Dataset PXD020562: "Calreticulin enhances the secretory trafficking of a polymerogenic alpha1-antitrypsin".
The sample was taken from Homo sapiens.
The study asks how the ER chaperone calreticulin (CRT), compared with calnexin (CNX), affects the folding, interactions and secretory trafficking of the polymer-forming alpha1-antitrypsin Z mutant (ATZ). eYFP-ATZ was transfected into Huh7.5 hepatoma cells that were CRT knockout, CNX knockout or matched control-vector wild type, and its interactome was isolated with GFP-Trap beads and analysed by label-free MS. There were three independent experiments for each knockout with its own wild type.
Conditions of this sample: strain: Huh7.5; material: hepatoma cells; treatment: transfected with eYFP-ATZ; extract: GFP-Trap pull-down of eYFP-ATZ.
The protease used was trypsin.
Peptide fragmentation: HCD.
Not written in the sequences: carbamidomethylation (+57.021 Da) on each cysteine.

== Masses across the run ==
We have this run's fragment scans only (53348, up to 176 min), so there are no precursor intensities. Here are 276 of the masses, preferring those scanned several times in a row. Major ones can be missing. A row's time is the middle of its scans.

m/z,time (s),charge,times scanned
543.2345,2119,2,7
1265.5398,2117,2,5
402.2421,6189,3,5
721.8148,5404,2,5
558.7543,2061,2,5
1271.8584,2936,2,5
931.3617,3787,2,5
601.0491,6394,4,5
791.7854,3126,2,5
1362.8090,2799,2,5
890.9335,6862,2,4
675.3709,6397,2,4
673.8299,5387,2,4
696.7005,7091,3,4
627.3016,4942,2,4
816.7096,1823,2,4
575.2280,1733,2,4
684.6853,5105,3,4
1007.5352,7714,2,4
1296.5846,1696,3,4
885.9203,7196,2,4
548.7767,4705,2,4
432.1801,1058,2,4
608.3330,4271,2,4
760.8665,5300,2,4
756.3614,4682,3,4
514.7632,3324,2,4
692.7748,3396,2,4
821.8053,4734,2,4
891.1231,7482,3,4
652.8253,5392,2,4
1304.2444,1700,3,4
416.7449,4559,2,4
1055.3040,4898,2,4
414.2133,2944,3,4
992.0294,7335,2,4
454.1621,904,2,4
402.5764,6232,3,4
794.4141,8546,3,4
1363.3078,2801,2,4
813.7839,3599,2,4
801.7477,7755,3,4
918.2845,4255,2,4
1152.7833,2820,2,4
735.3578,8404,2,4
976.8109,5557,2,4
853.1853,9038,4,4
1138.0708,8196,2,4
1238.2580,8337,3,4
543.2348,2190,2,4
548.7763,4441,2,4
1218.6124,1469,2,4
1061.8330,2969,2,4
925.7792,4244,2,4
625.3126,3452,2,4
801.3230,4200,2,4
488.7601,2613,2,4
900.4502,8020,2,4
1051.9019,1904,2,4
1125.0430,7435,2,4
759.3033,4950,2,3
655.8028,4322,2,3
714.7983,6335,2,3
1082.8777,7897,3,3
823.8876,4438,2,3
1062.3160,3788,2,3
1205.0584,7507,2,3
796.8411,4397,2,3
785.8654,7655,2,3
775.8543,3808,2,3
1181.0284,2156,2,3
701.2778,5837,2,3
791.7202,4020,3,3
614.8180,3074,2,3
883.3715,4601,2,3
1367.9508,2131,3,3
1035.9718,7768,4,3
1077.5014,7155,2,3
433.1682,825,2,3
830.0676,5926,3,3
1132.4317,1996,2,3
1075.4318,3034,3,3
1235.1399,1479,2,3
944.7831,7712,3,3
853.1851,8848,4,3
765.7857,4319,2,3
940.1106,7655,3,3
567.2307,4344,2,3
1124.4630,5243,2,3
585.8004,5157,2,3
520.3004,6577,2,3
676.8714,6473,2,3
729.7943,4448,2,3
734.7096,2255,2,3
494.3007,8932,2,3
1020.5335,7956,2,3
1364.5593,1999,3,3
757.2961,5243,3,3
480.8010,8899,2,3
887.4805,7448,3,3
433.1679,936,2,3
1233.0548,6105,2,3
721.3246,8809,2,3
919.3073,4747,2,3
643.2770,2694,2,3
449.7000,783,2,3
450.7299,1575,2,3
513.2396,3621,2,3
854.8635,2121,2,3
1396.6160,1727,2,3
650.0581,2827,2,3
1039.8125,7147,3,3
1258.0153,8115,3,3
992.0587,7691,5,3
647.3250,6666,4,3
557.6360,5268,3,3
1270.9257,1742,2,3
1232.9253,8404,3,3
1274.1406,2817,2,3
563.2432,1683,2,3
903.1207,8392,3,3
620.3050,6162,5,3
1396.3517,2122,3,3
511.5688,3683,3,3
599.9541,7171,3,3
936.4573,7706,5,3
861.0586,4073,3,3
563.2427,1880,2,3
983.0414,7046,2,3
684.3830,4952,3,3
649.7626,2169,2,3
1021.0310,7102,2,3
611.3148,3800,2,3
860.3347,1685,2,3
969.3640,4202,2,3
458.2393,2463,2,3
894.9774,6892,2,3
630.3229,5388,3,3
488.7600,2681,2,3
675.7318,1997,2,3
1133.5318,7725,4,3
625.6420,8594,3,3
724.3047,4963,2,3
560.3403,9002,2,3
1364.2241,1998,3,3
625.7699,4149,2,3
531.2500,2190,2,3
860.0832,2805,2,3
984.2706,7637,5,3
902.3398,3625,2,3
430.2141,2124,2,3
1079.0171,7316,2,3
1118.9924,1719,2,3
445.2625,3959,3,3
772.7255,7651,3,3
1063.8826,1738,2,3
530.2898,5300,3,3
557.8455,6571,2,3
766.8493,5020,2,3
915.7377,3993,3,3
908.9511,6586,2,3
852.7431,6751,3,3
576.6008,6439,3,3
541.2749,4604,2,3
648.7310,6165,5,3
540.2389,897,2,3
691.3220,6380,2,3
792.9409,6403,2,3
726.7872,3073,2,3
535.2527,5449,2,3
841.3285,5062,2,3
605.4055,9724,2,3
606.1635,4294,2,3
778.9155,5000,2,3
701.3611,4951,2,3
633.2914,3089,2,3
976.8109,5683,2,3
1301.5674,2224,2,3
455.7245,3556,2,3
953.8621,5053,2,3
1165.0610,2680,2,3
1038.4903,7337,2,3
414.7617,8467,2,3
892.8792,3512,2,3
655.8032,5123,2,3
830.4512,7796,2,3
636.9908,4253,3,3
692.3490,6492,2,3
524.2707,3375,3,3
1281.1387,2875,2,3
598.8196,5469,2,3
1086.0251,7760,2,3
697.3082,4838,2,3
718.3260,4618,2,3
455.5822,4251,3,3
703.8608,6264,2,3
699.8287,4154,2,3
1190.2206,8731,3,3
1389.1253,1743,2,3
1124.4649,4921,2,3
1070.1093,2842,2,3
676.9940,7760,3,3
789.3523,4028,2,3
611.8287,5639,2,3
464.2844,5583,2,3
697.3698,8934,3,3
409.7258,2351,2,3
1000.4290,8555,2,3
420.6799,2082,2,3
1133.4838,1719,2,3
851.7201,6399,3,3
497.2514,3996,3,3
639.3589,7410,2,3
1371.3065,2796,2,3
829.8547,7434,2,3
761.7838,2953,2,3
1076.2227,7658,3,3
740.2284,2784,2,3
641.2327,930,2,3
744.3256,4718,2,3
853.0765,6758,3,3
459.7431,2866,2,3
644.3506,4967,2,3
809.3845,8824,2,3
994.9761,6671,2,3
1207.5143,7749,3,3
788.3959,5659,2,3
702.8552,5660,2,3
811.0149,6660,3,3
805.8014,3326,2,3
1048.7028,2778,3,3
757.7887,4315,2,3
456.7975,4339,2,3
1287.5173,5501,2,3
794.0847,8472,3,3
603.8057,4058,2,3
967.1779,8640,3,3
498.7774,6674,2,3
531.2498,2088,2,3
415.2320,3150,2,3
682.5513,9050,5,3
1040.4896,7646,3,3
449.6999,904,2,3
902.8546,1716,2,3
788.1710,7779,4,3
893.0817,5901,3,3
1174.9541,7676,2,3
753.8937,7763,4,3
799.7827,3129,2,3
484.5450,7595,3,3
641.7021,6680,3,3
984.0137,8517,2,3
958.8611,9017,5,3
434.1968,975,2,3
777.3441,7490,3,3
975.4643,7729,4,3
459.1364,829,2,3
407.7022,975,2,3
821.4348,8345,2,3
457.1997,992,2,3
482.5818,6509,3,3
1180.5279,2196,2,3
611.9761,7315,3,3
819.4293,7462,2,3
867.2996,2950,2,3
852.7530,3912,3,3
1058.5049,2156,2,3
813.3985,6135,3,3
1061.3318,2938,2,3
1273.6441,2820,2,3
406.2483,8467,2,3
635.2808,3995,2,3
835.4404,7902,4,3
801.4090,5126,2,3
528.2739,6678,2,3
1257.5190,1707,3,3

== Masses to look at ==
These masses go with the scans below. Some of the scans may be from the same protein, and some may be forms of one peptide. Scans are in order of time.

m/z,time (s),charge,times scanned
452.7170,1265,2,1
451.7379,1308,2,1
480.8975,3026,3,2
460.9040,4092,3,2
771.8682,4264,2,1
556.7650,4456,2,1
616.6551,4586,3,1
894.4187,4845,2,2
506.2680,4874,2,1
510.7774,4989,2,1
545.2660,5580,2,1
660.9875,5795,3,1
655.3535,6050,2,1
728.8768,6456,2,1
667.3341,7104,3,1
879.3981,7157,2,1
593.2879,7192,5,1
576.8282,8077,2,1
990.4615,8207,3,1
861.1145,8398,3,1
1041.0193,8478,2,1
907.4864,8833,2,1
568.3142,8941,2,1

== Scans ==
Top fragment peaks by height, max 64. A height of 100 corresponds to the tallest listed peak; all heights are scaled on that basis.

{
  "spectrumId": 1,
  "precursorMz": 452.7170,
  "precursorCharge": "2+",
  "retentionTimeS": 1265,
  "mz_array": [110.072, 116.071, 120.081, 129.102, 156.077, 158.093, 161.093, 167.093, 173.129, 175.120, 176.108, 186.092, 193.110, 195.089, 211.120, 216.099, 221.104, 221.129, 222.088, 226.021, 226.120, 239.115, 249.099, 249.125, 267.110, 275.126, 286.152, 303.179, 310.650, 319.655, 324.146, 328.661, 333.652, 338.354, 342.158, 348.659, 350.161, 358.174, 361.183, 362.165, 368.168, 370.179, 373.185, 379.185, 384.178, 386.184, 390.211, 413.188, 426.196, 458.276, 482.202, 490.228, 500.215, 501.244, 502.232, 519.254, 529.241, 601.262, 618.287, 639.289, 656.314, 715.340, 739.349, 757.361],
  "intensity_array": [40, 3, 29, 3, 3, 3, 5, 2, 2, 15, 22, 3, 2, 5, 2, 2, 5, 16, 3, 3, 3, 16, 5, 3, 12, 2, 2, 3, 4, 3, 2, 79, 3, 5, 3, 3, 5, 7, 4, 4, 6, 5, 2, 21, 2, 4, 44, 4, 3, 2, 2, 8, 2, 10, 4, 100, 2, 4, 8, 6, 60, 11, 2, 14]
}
Candidates, best first: {"FTHESQR": "very strong"}
Fragment assignments: 110.072: imm. H, 120.081: imm. F, 158.093: y1-NH3, 175.120: y1, 211.120: int TH-CO, 216.099: int SQ, 221.104: int TH-H2O, 221.129: a2, 239.115: int TH, 249.099: int HE-H2O, 249.125: b2, 267.110: int HE, 286.152: y2-NH3, 303.179: y2, 319.655: y5-H2O++, 328.661: y5++, 370.179: y6-H2O++, 373.185: y3-NH3, 379.185: y6++, 386.184: b3, 390.211: y3, 482.202: int HESQ, 501.244: y4-H2O, 502.232: y4-NH3, 519.254: y4, 639.289: y5-NH3, 656.314: y5, 739.349: y6-H2O, 757.361: y6
Further peaks fit a co-eluting peptide: TSPQEGER (2+, m/z 452.21): 361.183: y3, 490.228: y4, 618.287: y5, 715.340: y6

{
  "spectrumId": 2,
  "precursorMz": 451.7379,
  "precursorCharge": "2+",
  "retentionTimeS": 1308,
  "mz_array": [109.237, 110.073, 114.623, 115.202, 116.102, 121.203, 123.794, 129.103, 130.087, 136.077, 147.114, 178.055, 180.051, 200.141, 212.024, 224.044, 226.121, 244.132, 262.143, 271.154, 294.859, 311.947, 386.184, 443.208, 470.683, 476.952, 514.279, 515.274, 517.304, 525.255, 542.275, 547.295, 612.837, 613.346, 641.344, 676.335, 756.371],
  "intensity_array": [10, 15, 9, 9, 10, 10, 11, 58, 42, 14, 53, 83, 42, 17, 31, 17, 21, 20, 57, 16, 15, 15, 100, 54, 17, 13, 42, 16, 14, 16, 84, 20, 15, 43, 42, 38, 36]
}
Candidates, best first: {"RNN(deam)GVVDK": "very strong"}
Fragment assignments: 129.103: y1-H2O, 130.087: y1-NH3, 147.114: y1, 244.132: y2-H2O, 262.143: y2, 271.154: b2, 386.184: b3, 443.208: b4, 514.279: a5, 517.304: y5, 542.275: b5, 613.346: a6, 641.344: b6, 756.371: b7

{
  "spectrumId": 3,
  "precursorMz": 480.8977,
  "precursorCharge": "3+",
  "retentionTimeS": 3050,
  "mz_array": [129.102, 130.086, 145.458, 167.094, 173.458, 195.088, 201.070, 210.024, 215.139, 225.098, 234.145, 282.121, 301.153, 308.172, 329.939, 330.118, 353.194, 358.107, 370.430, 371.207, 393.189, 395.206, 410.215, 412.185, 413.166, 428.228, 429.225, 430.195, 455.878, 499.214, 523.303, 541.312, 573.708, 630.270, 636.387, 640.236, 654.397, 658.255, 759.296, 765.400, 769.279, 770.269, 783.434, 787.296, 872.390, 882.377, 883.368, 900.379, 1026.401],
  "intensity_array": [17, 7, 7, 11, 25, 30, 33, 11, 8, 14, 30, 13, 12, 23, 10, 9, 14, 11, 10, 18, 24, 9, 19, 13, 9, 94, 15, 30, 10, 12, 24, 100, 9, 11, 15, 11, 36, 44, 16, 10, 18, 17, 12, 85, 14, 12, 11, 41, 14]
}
Candidates, best first: unassigned

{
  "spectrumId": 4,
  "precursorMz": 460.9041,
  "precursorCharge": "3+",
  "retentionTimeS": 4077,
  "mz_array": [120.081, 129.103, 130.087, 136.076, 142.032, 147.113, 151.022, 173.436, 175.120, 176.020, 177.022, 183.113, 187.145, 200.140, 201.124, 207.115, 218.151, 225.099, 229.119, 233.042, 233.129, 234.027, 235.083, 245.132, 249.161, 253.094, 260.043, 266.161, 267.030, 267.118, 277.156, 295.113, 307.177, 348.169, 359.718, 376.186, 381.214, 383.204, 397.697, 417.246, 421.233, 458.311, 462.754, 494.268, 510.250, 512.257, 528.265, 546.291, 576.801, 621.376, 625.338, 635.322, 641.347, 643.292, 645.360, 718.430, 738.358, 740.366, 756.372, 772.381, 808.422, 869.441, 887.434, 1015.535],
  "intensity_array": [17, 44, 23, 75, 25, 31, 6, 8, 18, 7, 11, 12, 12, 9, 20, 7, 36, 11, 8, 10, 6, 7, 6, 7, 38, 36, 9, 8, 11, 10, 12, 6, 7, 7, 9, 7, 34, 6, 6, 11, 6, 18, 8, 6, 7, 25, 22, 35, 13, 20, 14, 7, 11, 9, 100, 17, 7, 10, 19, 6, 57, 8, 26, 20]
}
Candidates, best first: {"LDHKFDLMYAK": "very strong"}
Fragment assignments: 120.081: imm. F, 129.103: y1-H2O, 130.087: y1-NH3, 136.076: imm. Y, 147.113: y1, 200.140: y2-H2O, 201.124: a2, 218.151: y2, 229.119: b2, 348.169: b3-H2O, 376.186: int FDL, 381.214: y3, 494.268: b4, 512.257: y4, 576.801: y9++, 625.338: y5, 641.347: b5, 738.358: b6-H2O, 740.366: y6, 756.372: b6, 869.441: b7, 887.434: y7, 1015.535: y8

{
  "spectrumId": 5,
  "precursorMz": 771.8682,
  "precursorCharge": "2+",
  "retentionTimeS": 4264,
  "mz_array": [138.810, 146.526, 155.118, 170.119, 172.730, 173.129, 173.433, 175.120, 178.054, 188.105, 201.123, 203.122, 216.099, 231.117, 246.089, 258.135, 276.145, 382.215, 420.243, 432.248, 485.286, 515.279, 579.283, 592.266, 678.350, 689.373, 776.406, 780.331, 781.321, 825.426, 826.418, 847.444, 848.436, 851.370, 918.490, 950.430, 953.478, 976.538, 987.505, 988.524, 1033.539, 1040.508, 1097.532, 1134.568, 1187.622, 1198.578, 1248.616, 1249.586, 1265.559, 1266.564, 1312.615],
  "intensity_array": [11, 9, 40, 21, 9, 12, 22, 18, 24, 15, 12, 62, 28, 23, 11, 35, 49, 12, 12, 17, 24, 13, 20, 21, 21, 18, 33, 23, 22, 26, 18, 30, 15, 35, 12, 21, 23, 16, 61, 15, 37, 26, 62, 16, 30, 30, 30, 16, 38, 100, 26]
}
Candidates, best first: {"VMNTGSQFVM(ox)EGVK": "very strong"}
Fragment assignments: 203.122: a2, 231.117: b2, 432.248: y4, 579.283: y5, 678.350: y6, 825.426: y7, 953.478: y8, 1033.539: y10-CH4SO, 1040.508: y9, 1097.532: y10, 1198.578: y11, 1312.615: y12

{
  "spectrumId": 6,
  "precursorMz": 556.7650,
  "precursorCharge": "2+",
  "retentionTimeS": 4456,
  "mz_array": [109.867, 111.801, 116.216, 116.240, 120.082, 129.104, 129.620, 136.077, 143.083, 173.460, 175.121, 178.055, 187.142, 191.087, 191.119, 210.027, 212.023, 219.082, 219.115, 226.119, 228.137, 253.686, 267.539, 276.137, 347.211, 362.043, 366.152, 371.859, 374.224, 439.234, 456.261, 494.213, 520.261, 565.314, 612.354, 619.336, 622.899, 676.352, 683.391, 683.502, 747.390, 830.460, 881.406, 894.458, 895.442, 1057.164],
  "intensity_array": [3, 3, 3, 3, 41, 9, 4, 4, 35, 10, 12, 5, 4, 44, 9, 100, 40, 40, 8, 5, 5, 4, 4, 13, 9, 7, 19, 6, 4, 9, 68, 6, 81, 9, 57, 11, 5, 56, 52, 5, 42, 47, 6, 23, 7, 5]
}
Candidates, best first: {"SMFAGVPTM(ox)R": "very strong"}
Fragment assignments: 120.082: imm. F, 175.121: y1, 191.087: a2, 219.082: b2, 228.137: int AGV, 276.137: int FAG, 366.152: b3, 456.261: y4-CH4SO, 494.213: b5, 520.261: y4, 612.354: y6-CH4SO, 676.352: y6, 683.391: y7-CH4SO, 747.390: y7, 830.460: y8-CH4SO, 894.458: y8

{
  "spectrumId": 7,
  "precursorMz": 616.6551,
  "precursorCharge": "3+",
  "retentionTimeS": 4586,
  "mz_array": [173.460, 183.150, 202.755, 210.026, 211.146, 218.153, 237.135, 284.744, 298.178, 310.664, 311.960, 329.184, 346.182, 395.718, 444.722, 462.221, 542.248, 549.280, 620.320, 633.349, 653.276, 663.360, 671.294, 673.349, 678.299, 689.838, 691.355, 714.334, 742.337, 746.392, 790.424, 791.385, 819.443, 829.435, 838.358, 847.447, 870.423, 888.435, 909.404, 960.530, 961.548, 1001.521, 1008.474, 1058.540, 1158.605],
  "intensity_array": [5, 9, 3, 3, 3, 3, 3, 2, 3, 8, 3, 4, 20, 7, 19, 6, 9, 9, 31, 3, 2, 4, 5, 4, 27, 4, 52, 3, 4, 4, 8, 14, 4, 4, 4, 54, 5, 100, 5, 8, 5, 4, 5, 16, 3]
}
Candidates, best first: {"HVSPAGAAVGIPLSEDEAK": "very strong"}
Fragment assignments: 183.150: int IP-CO, 211.146: int IP, 218.153: y2, 237.135: b2, 298.178: int PLS, 310.664: b7++, 329.184: y3-H2O, 346.182: b8++, 395.718: b9++, 444.722: y8++, 462.221: y4, 542.248: int PLSED, 549.280: b6, 620.320: b7, 663.360: a8, 671.294: int PLSEDE, 673.349: b8-H2O, 678.299: y6, 691.355: b8, 790.424: b9, 791.385: y7, 829.435: b10-H2O, 847.447: b10, 870.423: y8-H2O, 888.435: y8, 960.530: b11, 1001.521: y9, 1058.540: y10

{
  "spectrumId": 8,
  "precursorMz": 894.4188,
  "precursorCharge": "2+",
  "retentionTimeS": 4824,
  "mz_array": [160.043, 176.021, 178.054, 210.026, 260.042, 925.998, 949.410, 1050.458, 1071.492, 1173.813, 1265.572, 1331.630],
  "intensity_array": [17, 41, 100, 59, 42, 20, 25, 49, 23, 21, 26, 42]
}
Candidates, best first: {"GGIDNPAITSDQELDDK": "weak"}
Fragment assignments: 949.410: y8, 1050.458: y9, 1331.630: y12

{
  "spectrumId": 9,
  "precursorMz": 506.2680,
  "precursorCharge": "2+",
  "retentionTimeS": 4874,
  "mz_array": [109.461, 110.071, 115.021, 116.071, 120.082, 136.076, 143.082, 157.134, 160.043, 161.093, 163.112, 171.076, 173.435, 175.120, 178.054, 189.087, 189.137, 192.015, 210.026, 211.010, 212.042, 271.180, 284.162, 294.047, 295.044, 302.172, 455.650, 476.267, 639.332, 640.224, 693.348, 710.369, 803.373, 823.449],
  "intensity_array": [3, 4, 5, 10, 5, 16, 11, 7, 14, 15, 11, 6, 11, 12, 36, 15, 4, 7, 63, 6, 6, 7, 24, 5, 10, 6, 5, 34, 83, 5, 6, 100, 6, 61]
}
Candidates, best first: {"STLAYGMLR": "very strong"}
Fragment assignments: 136.076: imm. Y, 161.093: a2, 171.076: b2-H2O, 175.120: y1, 189.087: b2, 271.180: y2-NH3, 284.162: b3-H2O, 302.172: b3, 476.267: y4, 639.332: y5, 693.348: y6-NH3, 710.369: y6, 823.449: y7

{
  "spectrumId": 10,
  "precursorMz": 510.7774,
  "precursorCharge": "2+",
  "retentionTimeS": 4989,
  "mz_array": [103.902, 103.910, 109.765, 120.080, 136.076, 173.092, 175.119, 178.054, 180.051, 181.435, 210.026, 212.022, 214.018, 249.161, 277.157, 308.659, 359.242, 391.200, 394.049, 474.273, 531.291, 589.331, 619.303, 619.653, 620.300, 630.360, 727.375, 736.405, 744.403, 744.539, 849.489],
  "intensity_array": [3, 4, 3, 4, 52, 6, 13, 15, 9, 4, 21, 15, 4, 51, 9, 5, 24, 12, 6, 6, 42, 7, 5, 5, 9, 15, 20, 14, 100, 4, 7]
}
Candidates, best first: {"YINVGDLAR": "very strong"}
Fragment assignments: 136.076: imm. Y, 175.119: y1, 249.161: a2, 277.157: b2, 359.242: y3, 391.200: b3, 474.273: y4, 531.291: y5, 630.360: y6, 727.375: y7-NH3, 744.403: y7

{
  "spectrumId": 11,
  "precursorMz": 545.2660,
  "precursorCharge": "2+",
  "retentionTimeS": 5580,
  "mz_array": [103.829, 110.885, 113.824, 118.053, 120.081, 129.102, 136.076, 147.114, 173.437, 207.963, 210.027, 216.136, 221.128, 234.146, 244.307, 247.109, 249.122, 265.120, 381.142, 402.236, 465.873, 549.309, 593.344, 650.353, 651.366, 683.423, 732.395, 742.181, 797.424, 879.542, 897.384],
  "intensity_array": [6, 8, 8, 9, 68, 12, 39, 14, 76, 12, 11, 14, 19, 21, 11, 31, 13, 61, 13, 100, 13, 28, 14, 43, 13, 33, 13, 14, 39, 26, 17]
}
Candidates, best first: {"EYFTFPASK": "very strong"}
Fragment assignments: 120.081: imm. F, 129.102: y1-H2O, 136.076: imm. Y, 147.114: y1, 216.136: y2-H2O, 221.128: int FT-CO, 234.146: y2, 249.122: int FT, 265.120: a2, 402.236: y4, 549.309: y5, 650.353: y6, 797.424: y7

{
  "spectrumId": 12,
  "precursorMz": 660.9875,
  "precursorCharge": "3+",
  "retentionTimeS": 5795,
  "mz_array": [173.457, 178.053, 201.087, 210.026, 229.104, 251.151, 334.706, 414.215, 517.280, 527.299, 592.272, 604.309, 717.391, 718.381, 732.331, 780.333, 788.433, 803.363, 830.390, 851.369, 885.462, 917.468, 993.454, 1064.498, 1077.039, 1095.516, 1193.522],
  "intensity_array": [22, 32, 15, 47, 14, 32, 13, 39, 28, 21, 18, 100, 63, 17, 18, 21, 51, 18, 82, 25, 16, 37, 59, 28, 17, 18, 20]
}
Candidates, best first: {"LHYIMGDYAEALSNQQK": "very strong"}
Fragment assignments: 201.087: int AE, 251.151: b2, 414.215: b3, 517.280: y4, 527.299: b4, 604.309: y5, 717.391: y6, 788.433: y7, 830.390: b7, 917.468: y8, 993.454: b8, 1064.498: b9, 1193.522: b10

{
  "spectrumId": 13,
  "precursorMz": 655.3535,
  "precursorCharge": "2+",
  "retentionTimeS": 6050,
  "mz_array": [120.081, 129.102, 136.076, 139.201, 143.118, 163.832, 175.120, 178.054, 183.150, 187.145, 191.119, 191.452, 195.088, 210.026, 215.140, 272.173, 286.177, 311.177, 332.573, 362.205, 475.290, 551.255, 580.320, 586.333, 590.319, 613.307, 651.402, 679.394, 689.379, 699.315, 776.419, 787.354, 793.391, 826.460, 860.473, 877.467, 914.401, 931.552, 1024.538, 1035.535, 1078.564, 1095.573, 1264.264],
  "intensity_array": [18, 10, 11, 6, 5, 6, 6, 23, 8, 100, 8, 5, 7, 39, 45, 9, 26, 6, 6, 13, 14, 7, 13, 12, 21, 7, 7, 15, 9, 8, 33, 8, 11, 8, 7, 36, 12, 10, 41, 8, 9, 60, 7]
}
Candidates, best first: {"TLAFTSVDLTNK": "very strong"}
Fragment assignments: 120.081: imm. F, 129.102: y1-H2O, 187.145: a2, 215.140: b2, 286.177: b3, 362.205: y3, 475.290: y4, 590.319: y5, 776.419: y7, 877.467: y8, 1024.538: y9, 1095.573: y10

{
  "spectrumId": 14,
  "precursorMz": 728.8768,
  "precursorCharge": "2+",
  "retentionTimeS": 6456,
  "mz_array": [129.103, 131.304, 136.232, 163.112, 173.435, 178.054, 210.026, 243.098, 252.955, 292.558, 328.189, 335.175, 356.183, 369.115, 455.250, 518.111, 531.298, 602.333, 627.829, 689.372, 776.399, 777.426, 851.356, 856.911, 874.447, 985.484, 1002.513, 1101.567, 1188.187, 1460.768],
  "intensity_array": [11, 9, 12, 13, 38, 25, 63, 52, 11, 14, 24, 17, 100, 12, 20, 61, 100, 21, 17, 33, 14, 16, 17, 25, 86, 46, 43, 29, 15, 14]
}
Candidates, best first: {"(ac)-AELVQGQSAPVGMK": "very strong"}
Fragment assignments: 129.103: y1-H2O, 243.098: b2, 328.189: a3, 335.175: y3, 356.183: b3, 455.250: b4, 531.298: y5, 602.333: y6, 689.372: y7, 874.447: y9, 985.484: y10-NH3, 1002.513: y10, 1101.567: y11

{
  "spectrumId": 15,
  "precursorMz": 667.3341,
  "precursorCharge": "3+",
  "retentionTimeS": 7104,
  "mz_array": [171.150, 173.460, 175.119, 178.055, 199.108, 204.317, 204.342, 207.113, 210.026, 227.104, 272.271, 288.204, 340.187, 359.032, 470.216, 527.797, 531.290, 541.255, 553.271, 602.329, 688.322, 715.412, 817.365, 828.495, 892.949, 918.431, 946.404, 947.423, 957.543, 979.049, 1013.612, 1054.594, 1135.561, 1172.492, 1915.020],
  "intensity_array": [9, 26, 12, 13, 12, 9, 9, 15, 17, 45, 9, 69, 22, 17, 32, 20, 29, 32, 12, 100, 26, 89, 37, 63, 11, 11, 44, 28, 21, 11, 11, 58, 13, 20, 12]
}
Candidates, best first: {"GGHFAAFEEPELLAQDIR": "very strong"}
Fragment assignments: 175.119: y1, 199.108: int EP-CO, 227.104: int EP, 288.204: y2, 340.187: int PEL, 470.216: b5, 527.797: y9++, 531.290: y4, 541.255: b6, 602.329: y5, 688.322: b7, 715.412: y6, 817.365: b8, 828.495: y7, 946.404: b9, 957.543: y8, 1054.594: y9, 1172.492: b11

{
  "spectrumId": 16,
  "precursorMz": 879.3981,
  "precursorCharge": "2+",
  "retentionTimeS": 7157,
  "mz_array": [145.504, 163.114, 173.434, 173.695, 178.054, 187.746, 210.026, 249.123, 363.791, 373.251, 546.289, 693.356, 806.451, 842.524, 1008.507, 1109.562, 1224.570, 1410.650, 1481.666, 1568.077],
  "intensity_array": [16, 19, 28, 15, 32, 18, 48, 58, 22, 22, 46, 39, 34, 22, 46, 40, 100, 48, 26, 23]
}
Candidates, best first: {"EFAGEDTSDLFLEER": "very strong"}
Fragment assignments: 249.123: a2, 546.289: y4, 693.356: y5, 806.451: y6, 1008.507: y8, 1109.562: y9, 1224.570: y10, 1410.650: y12, 1481.666: y13

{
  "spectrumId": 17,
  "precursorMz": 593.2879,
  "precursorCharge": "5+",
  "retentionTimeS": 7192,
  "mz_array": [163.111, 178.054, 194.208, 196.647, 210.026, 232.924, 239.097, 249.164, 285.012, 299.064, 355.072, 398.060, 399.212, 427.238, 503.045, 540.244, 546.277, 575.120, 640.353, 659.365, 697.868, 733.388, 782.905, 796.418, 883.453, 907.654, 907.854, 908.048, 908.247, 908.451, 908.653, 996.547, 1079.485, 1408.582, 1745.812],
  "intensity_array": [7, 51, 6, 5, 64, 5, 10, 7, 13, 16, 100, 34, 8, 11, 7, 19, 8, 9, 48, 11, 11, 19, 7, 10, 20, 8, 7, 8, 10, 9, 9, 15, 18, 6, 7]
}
Candidates, best first: {"IAQNDHDLGDMSTVADPSVISHLFSHR": "strong"}
Fragment assignments: 399.212: y3, 427.238: b4, 540.244: b10++, 546.277: y4, 640.353: y11++, 659.365: y5, 697.868: y12++, 733.388: y13++, 782.905: y14++, 796.418: y6, 883.453: y7, 996.547: y8, 1079.485: b10

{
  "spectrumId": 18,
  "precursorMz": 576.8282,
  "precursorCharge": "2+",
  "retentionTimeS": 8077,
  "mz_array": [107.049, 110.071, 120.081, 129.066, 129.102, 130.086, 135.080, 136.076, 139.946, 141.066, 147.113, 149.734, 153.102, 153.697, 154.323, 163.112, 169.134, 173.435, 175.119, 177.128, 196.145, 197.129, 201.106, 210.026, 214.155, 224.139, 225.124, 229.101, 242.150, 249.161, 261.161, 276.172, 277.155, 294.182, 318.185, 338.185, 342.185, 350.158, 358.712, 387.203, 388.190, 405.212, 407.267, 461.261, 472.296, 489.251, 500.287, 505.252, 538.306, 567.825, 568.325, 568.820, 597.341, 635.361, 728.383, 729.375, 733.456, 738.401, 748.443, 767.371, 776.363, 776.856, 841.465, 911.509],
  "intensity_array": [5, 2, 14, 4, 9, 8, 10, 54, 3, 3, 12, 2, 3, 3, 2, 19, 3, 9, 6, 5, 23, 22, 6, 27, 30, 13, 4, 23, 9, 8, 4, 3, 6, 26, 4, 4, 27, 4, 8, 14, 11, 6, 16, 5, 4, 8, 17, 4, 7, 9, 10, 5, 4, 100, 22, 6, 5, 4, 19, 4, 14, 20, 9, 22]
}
Candidates, best first: {"QLYLPMLFK": "very strong"}
Fragment assignments: 120.081: imm. F, 129.102: y1-H2O, 130.086: y1-NH3, 136.076: imm. Y, 147.113: y1, 201.106: int PM-CO, 214.155: a2, 224.139: b2-H2O, 225.124: b2-NH3, 229.101: int PM, 242.150: b2, 261.161: int LF, 276.172: y2-H2O, 277.155: y2-NH3, 294.182: y2, 318.185: y5++, 342.185: int LPM, 387.203: b3-H2O, 388.190: b3-NH3, 405.212: b3, 407.267: y3, 489.251: int PMLF, 500.287: b4-H2O, 505.252: int YLPM, 538.306: y4, 567.825: precursor-H2O++, 568.325: precursor-H2O++ isotope, 597.341: b5-H2O, 635.361: y5, 728.383: b6-H2O, 729.375: b6-NH3, 748.443: y6, 841.465: b7-H2O, 911.509: y7

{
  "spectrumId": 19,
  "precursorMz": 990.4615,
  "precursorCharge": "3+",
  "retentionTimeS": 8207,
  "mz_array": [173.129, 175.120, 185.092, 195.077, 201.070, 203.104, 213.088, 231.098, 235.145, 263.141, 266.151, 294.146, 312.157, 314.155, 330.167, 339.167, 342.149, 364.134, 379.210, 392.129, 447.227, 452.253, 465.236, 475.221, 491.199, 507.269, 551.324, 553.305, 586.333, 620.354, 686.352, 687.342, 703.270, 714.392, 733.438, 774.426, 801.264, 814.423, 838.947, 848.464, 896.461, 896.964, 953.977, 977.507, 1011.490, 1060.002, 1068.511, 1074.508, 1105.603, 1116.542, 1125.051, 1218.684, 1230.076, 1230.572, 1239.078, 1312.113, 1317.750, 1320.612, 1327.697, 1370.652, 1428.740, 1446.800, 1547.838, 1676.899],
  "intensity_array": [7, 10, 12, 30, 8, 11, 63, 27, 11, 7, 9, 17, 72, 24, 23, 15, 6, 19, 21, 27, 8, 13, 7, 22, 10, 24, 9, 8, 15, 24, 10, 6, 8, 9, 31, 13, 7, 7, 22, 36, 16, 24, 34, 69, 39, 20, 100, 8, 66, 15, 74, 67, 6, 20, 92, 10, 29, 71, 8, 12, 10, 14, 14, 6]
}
Candidates, best first: no confident match

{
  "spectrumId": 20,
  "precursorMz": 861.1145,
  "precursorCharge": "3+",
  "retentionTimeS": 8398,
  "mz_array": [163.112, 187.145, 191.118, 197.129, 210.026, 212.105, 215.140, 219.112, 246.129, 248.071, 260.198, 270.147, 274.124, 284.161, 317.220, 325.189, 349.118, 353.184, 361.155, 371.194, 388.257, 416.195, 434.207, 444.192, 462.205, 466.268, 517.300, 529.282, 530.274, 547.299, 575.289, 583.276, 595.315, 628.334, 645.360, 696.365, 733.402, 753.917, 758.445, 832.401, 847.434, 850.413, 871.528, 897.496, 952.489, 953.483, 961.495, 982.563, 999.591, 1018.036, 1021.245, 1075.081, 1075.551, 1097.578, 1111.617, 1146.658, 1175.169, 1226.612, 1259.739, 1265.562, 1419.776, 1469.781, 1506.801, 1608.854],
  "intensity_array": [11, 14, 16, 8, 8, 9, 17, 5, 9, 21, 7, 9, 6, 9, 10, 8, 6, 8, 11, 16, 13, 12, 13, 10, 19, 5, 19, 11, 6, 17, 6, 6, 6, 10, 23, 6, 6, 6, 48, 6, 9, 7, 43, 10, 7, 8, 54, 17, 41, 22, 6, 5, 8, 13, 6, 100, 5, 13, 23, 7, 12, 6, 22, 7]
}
Candidates, best first: {"AFNTLLPNLEEIEHLNWSEALK": "strong"}
Fragment assignments: 191.118: a2, 219.112: b2, 260.198: y2, 325.189: int LPN, 416.195: b4-H2O, 434.207: b4, 529.282: b5-H2O, 530.274: y5-NH3, 547.299: y5, 583.276: int PNLEE, 733.402: y6, 847.434: y7, 952.489: y16-H2O++, 961.495: y16++, 1018.036: b17++, 1097.578: y9, 1226.612: y10

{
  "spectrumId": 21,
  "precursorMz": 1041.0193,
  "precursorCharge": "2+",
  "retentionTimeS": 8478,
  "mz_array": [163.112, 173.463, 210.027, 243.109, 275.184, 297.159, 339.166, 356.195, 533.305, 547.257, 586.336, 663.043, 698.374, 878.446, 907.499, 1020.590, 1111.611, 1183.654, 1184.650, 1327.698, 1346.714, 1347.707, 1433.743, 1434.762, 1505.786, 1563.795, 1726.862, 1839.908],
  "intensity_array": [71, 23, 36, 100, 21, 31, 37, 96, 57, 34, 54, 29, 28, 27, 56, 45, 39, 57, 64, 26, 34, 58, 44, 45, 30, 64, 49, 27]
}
Candidates, best first: {"NQLYESYYLNFISAISR": "very strong"}
Fragment assignments: 243.109: b2, 339.166: b3-NH3, 356.195: b3, 533.305: y5, 907.499: y8, 1020.590: y9, 1183.654: y10, 1184.650: y10 isotope, 1346.714: y11, 1433.743: y12

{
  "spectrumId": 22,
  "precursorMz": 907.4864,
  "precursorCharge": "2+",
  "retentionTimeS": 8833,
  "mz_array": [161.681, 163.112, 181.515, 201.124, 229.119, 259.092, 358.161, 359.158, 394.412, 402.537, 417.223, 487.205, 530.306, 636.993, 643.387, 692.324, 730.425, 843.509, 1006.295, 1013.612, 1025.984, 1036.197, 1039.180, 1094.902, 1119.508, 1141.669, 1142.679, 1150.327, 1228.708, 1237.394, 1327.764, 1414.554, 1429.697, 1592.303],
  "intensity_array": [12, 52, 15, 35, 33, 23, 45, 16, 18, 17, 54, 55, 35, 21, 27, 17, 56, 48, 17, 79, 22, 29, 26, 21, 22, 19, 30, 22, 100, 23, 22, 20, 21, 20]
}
Candidates, best first: {"DIEEVSQGLLSLLGANR": "very strong"}
Fragment assignments: 201.124: a2, 229.119: b2, 259.092: int EE, 358.161: b3, 417.223: y4, 487.205: b4, 530.306: y5, 643.387: y6, 730.425: y7, 843.509: y8, 1013.612: y10, 1141.669: y11, 1228.708: y12, 1327.764: y13

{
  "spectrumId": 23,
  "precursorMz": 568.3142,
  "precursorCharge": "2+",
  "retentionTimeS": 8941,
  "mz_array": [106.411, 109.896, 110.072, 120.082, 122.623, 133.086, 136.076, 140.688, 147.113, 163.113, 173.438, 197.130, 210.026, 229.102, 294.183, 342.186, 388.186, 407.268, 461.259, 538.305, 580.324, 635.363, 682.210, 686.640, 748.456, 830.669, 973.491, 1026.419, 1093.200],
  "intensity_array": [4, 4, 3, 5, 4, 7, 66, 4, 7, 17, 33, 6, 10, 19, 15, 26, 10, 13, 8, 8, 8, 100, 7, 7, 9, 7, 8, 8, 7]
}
Compared with scan 18, this peptide measures about 17.03 Da lighter. Recurring here: that scan's y1, y2, y3, y4, y5 and y6. Shifted by that mass: that scan's b3 to 388.186.
Candidates, best first: {"(pyro)-QLYLPMLFK": "very strong"}
Fragment assignments: 120.082: imm. F, 136.076: imm. Y, 147.113: y1, 197.130: a2, 229.102: int PM, 294.183: y2, 342.186: int LPM, 388.186: b3, 407.268: y3, 538.305: y4, 580.324: b5-H2O, 635.363: y5, 748.456: y6

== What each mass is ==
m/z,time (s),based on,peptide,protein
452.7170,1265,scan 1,FTHESQR,DHCR24
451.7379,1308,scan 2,RNN(deam)GVVDK,ATIC
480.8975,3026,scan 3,unassigned,-
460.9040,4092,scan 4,LDHKFDLMYAK,TUBA1B (or a close relative)
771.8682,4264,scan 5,VMNTGSQFVM(ox)EGVK,SCFD1
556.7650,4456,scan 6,SMFAGVPTM(ox)R,SURF4
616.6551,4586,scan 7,HVSPAGAAVGIPLSEDEAK,ATIC
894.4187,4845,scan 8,GGIDNPAITSDQELDDK (uncertain),"ARHGAP5, if the peptide is right"
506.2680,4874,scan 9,STLAYGMLR,THUMPD3
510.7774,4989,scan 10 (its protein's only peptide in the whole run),YINVGDLAR,AK6 (rests on one peptide)
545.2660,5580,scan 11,EYFTFPASK,AFDN
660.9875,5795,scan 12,LHYIMGDYAEALSNQQK,CLUH
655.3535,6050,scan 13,TLAFTSVDLTNK,ACOT13
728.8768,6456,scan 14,(ac)-AELVQGQSAPVGMK,FUBP3
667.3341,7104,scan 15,GGHFAAFEEPELLAQDIR,EPHX1
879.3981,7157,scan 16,EFAGEDTSDLFLEER,XPO1
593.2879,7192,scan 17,IAQNDHDLGDMSTVADPSVISHLFSHR,ACSS2
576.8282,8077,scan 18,QLYLPMLFK,XPO1
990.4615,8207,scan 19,unassigned,-
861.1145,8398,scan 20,AFNTLLPNLEEIEHLNWSEALK,ARHGAP5
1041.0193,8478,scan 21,NQLYESYYLNFISAISR,SCFD1
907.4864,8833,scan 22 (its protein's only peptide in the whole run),DIEEVSQGLLSLLGANR,SPC24 (rests on one peptide)
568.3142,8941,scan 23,(pyro)-QLYLPMLFK,XPO1

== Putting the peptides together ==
- Scans 2 and 7: 2 peptides of Bifunctional purine biosynthesis protein ATIC (ATIC, P31939). These scans cover residues 267-285 and 390-397 of its 592 residues.
- Scans 5 and 21: 2 peptides of Sec1 family domain-containing protein 1 (SCFD1, Q8WVM8). These scans cover residues 108-124 and 523-536 of its 642 residues.
- Scans 16, 18 and 23: 2 peptides of Exportin-1 (XPO1, O14980). These scans cover residues 407-415 and 1024-1038 of its 1071 residues.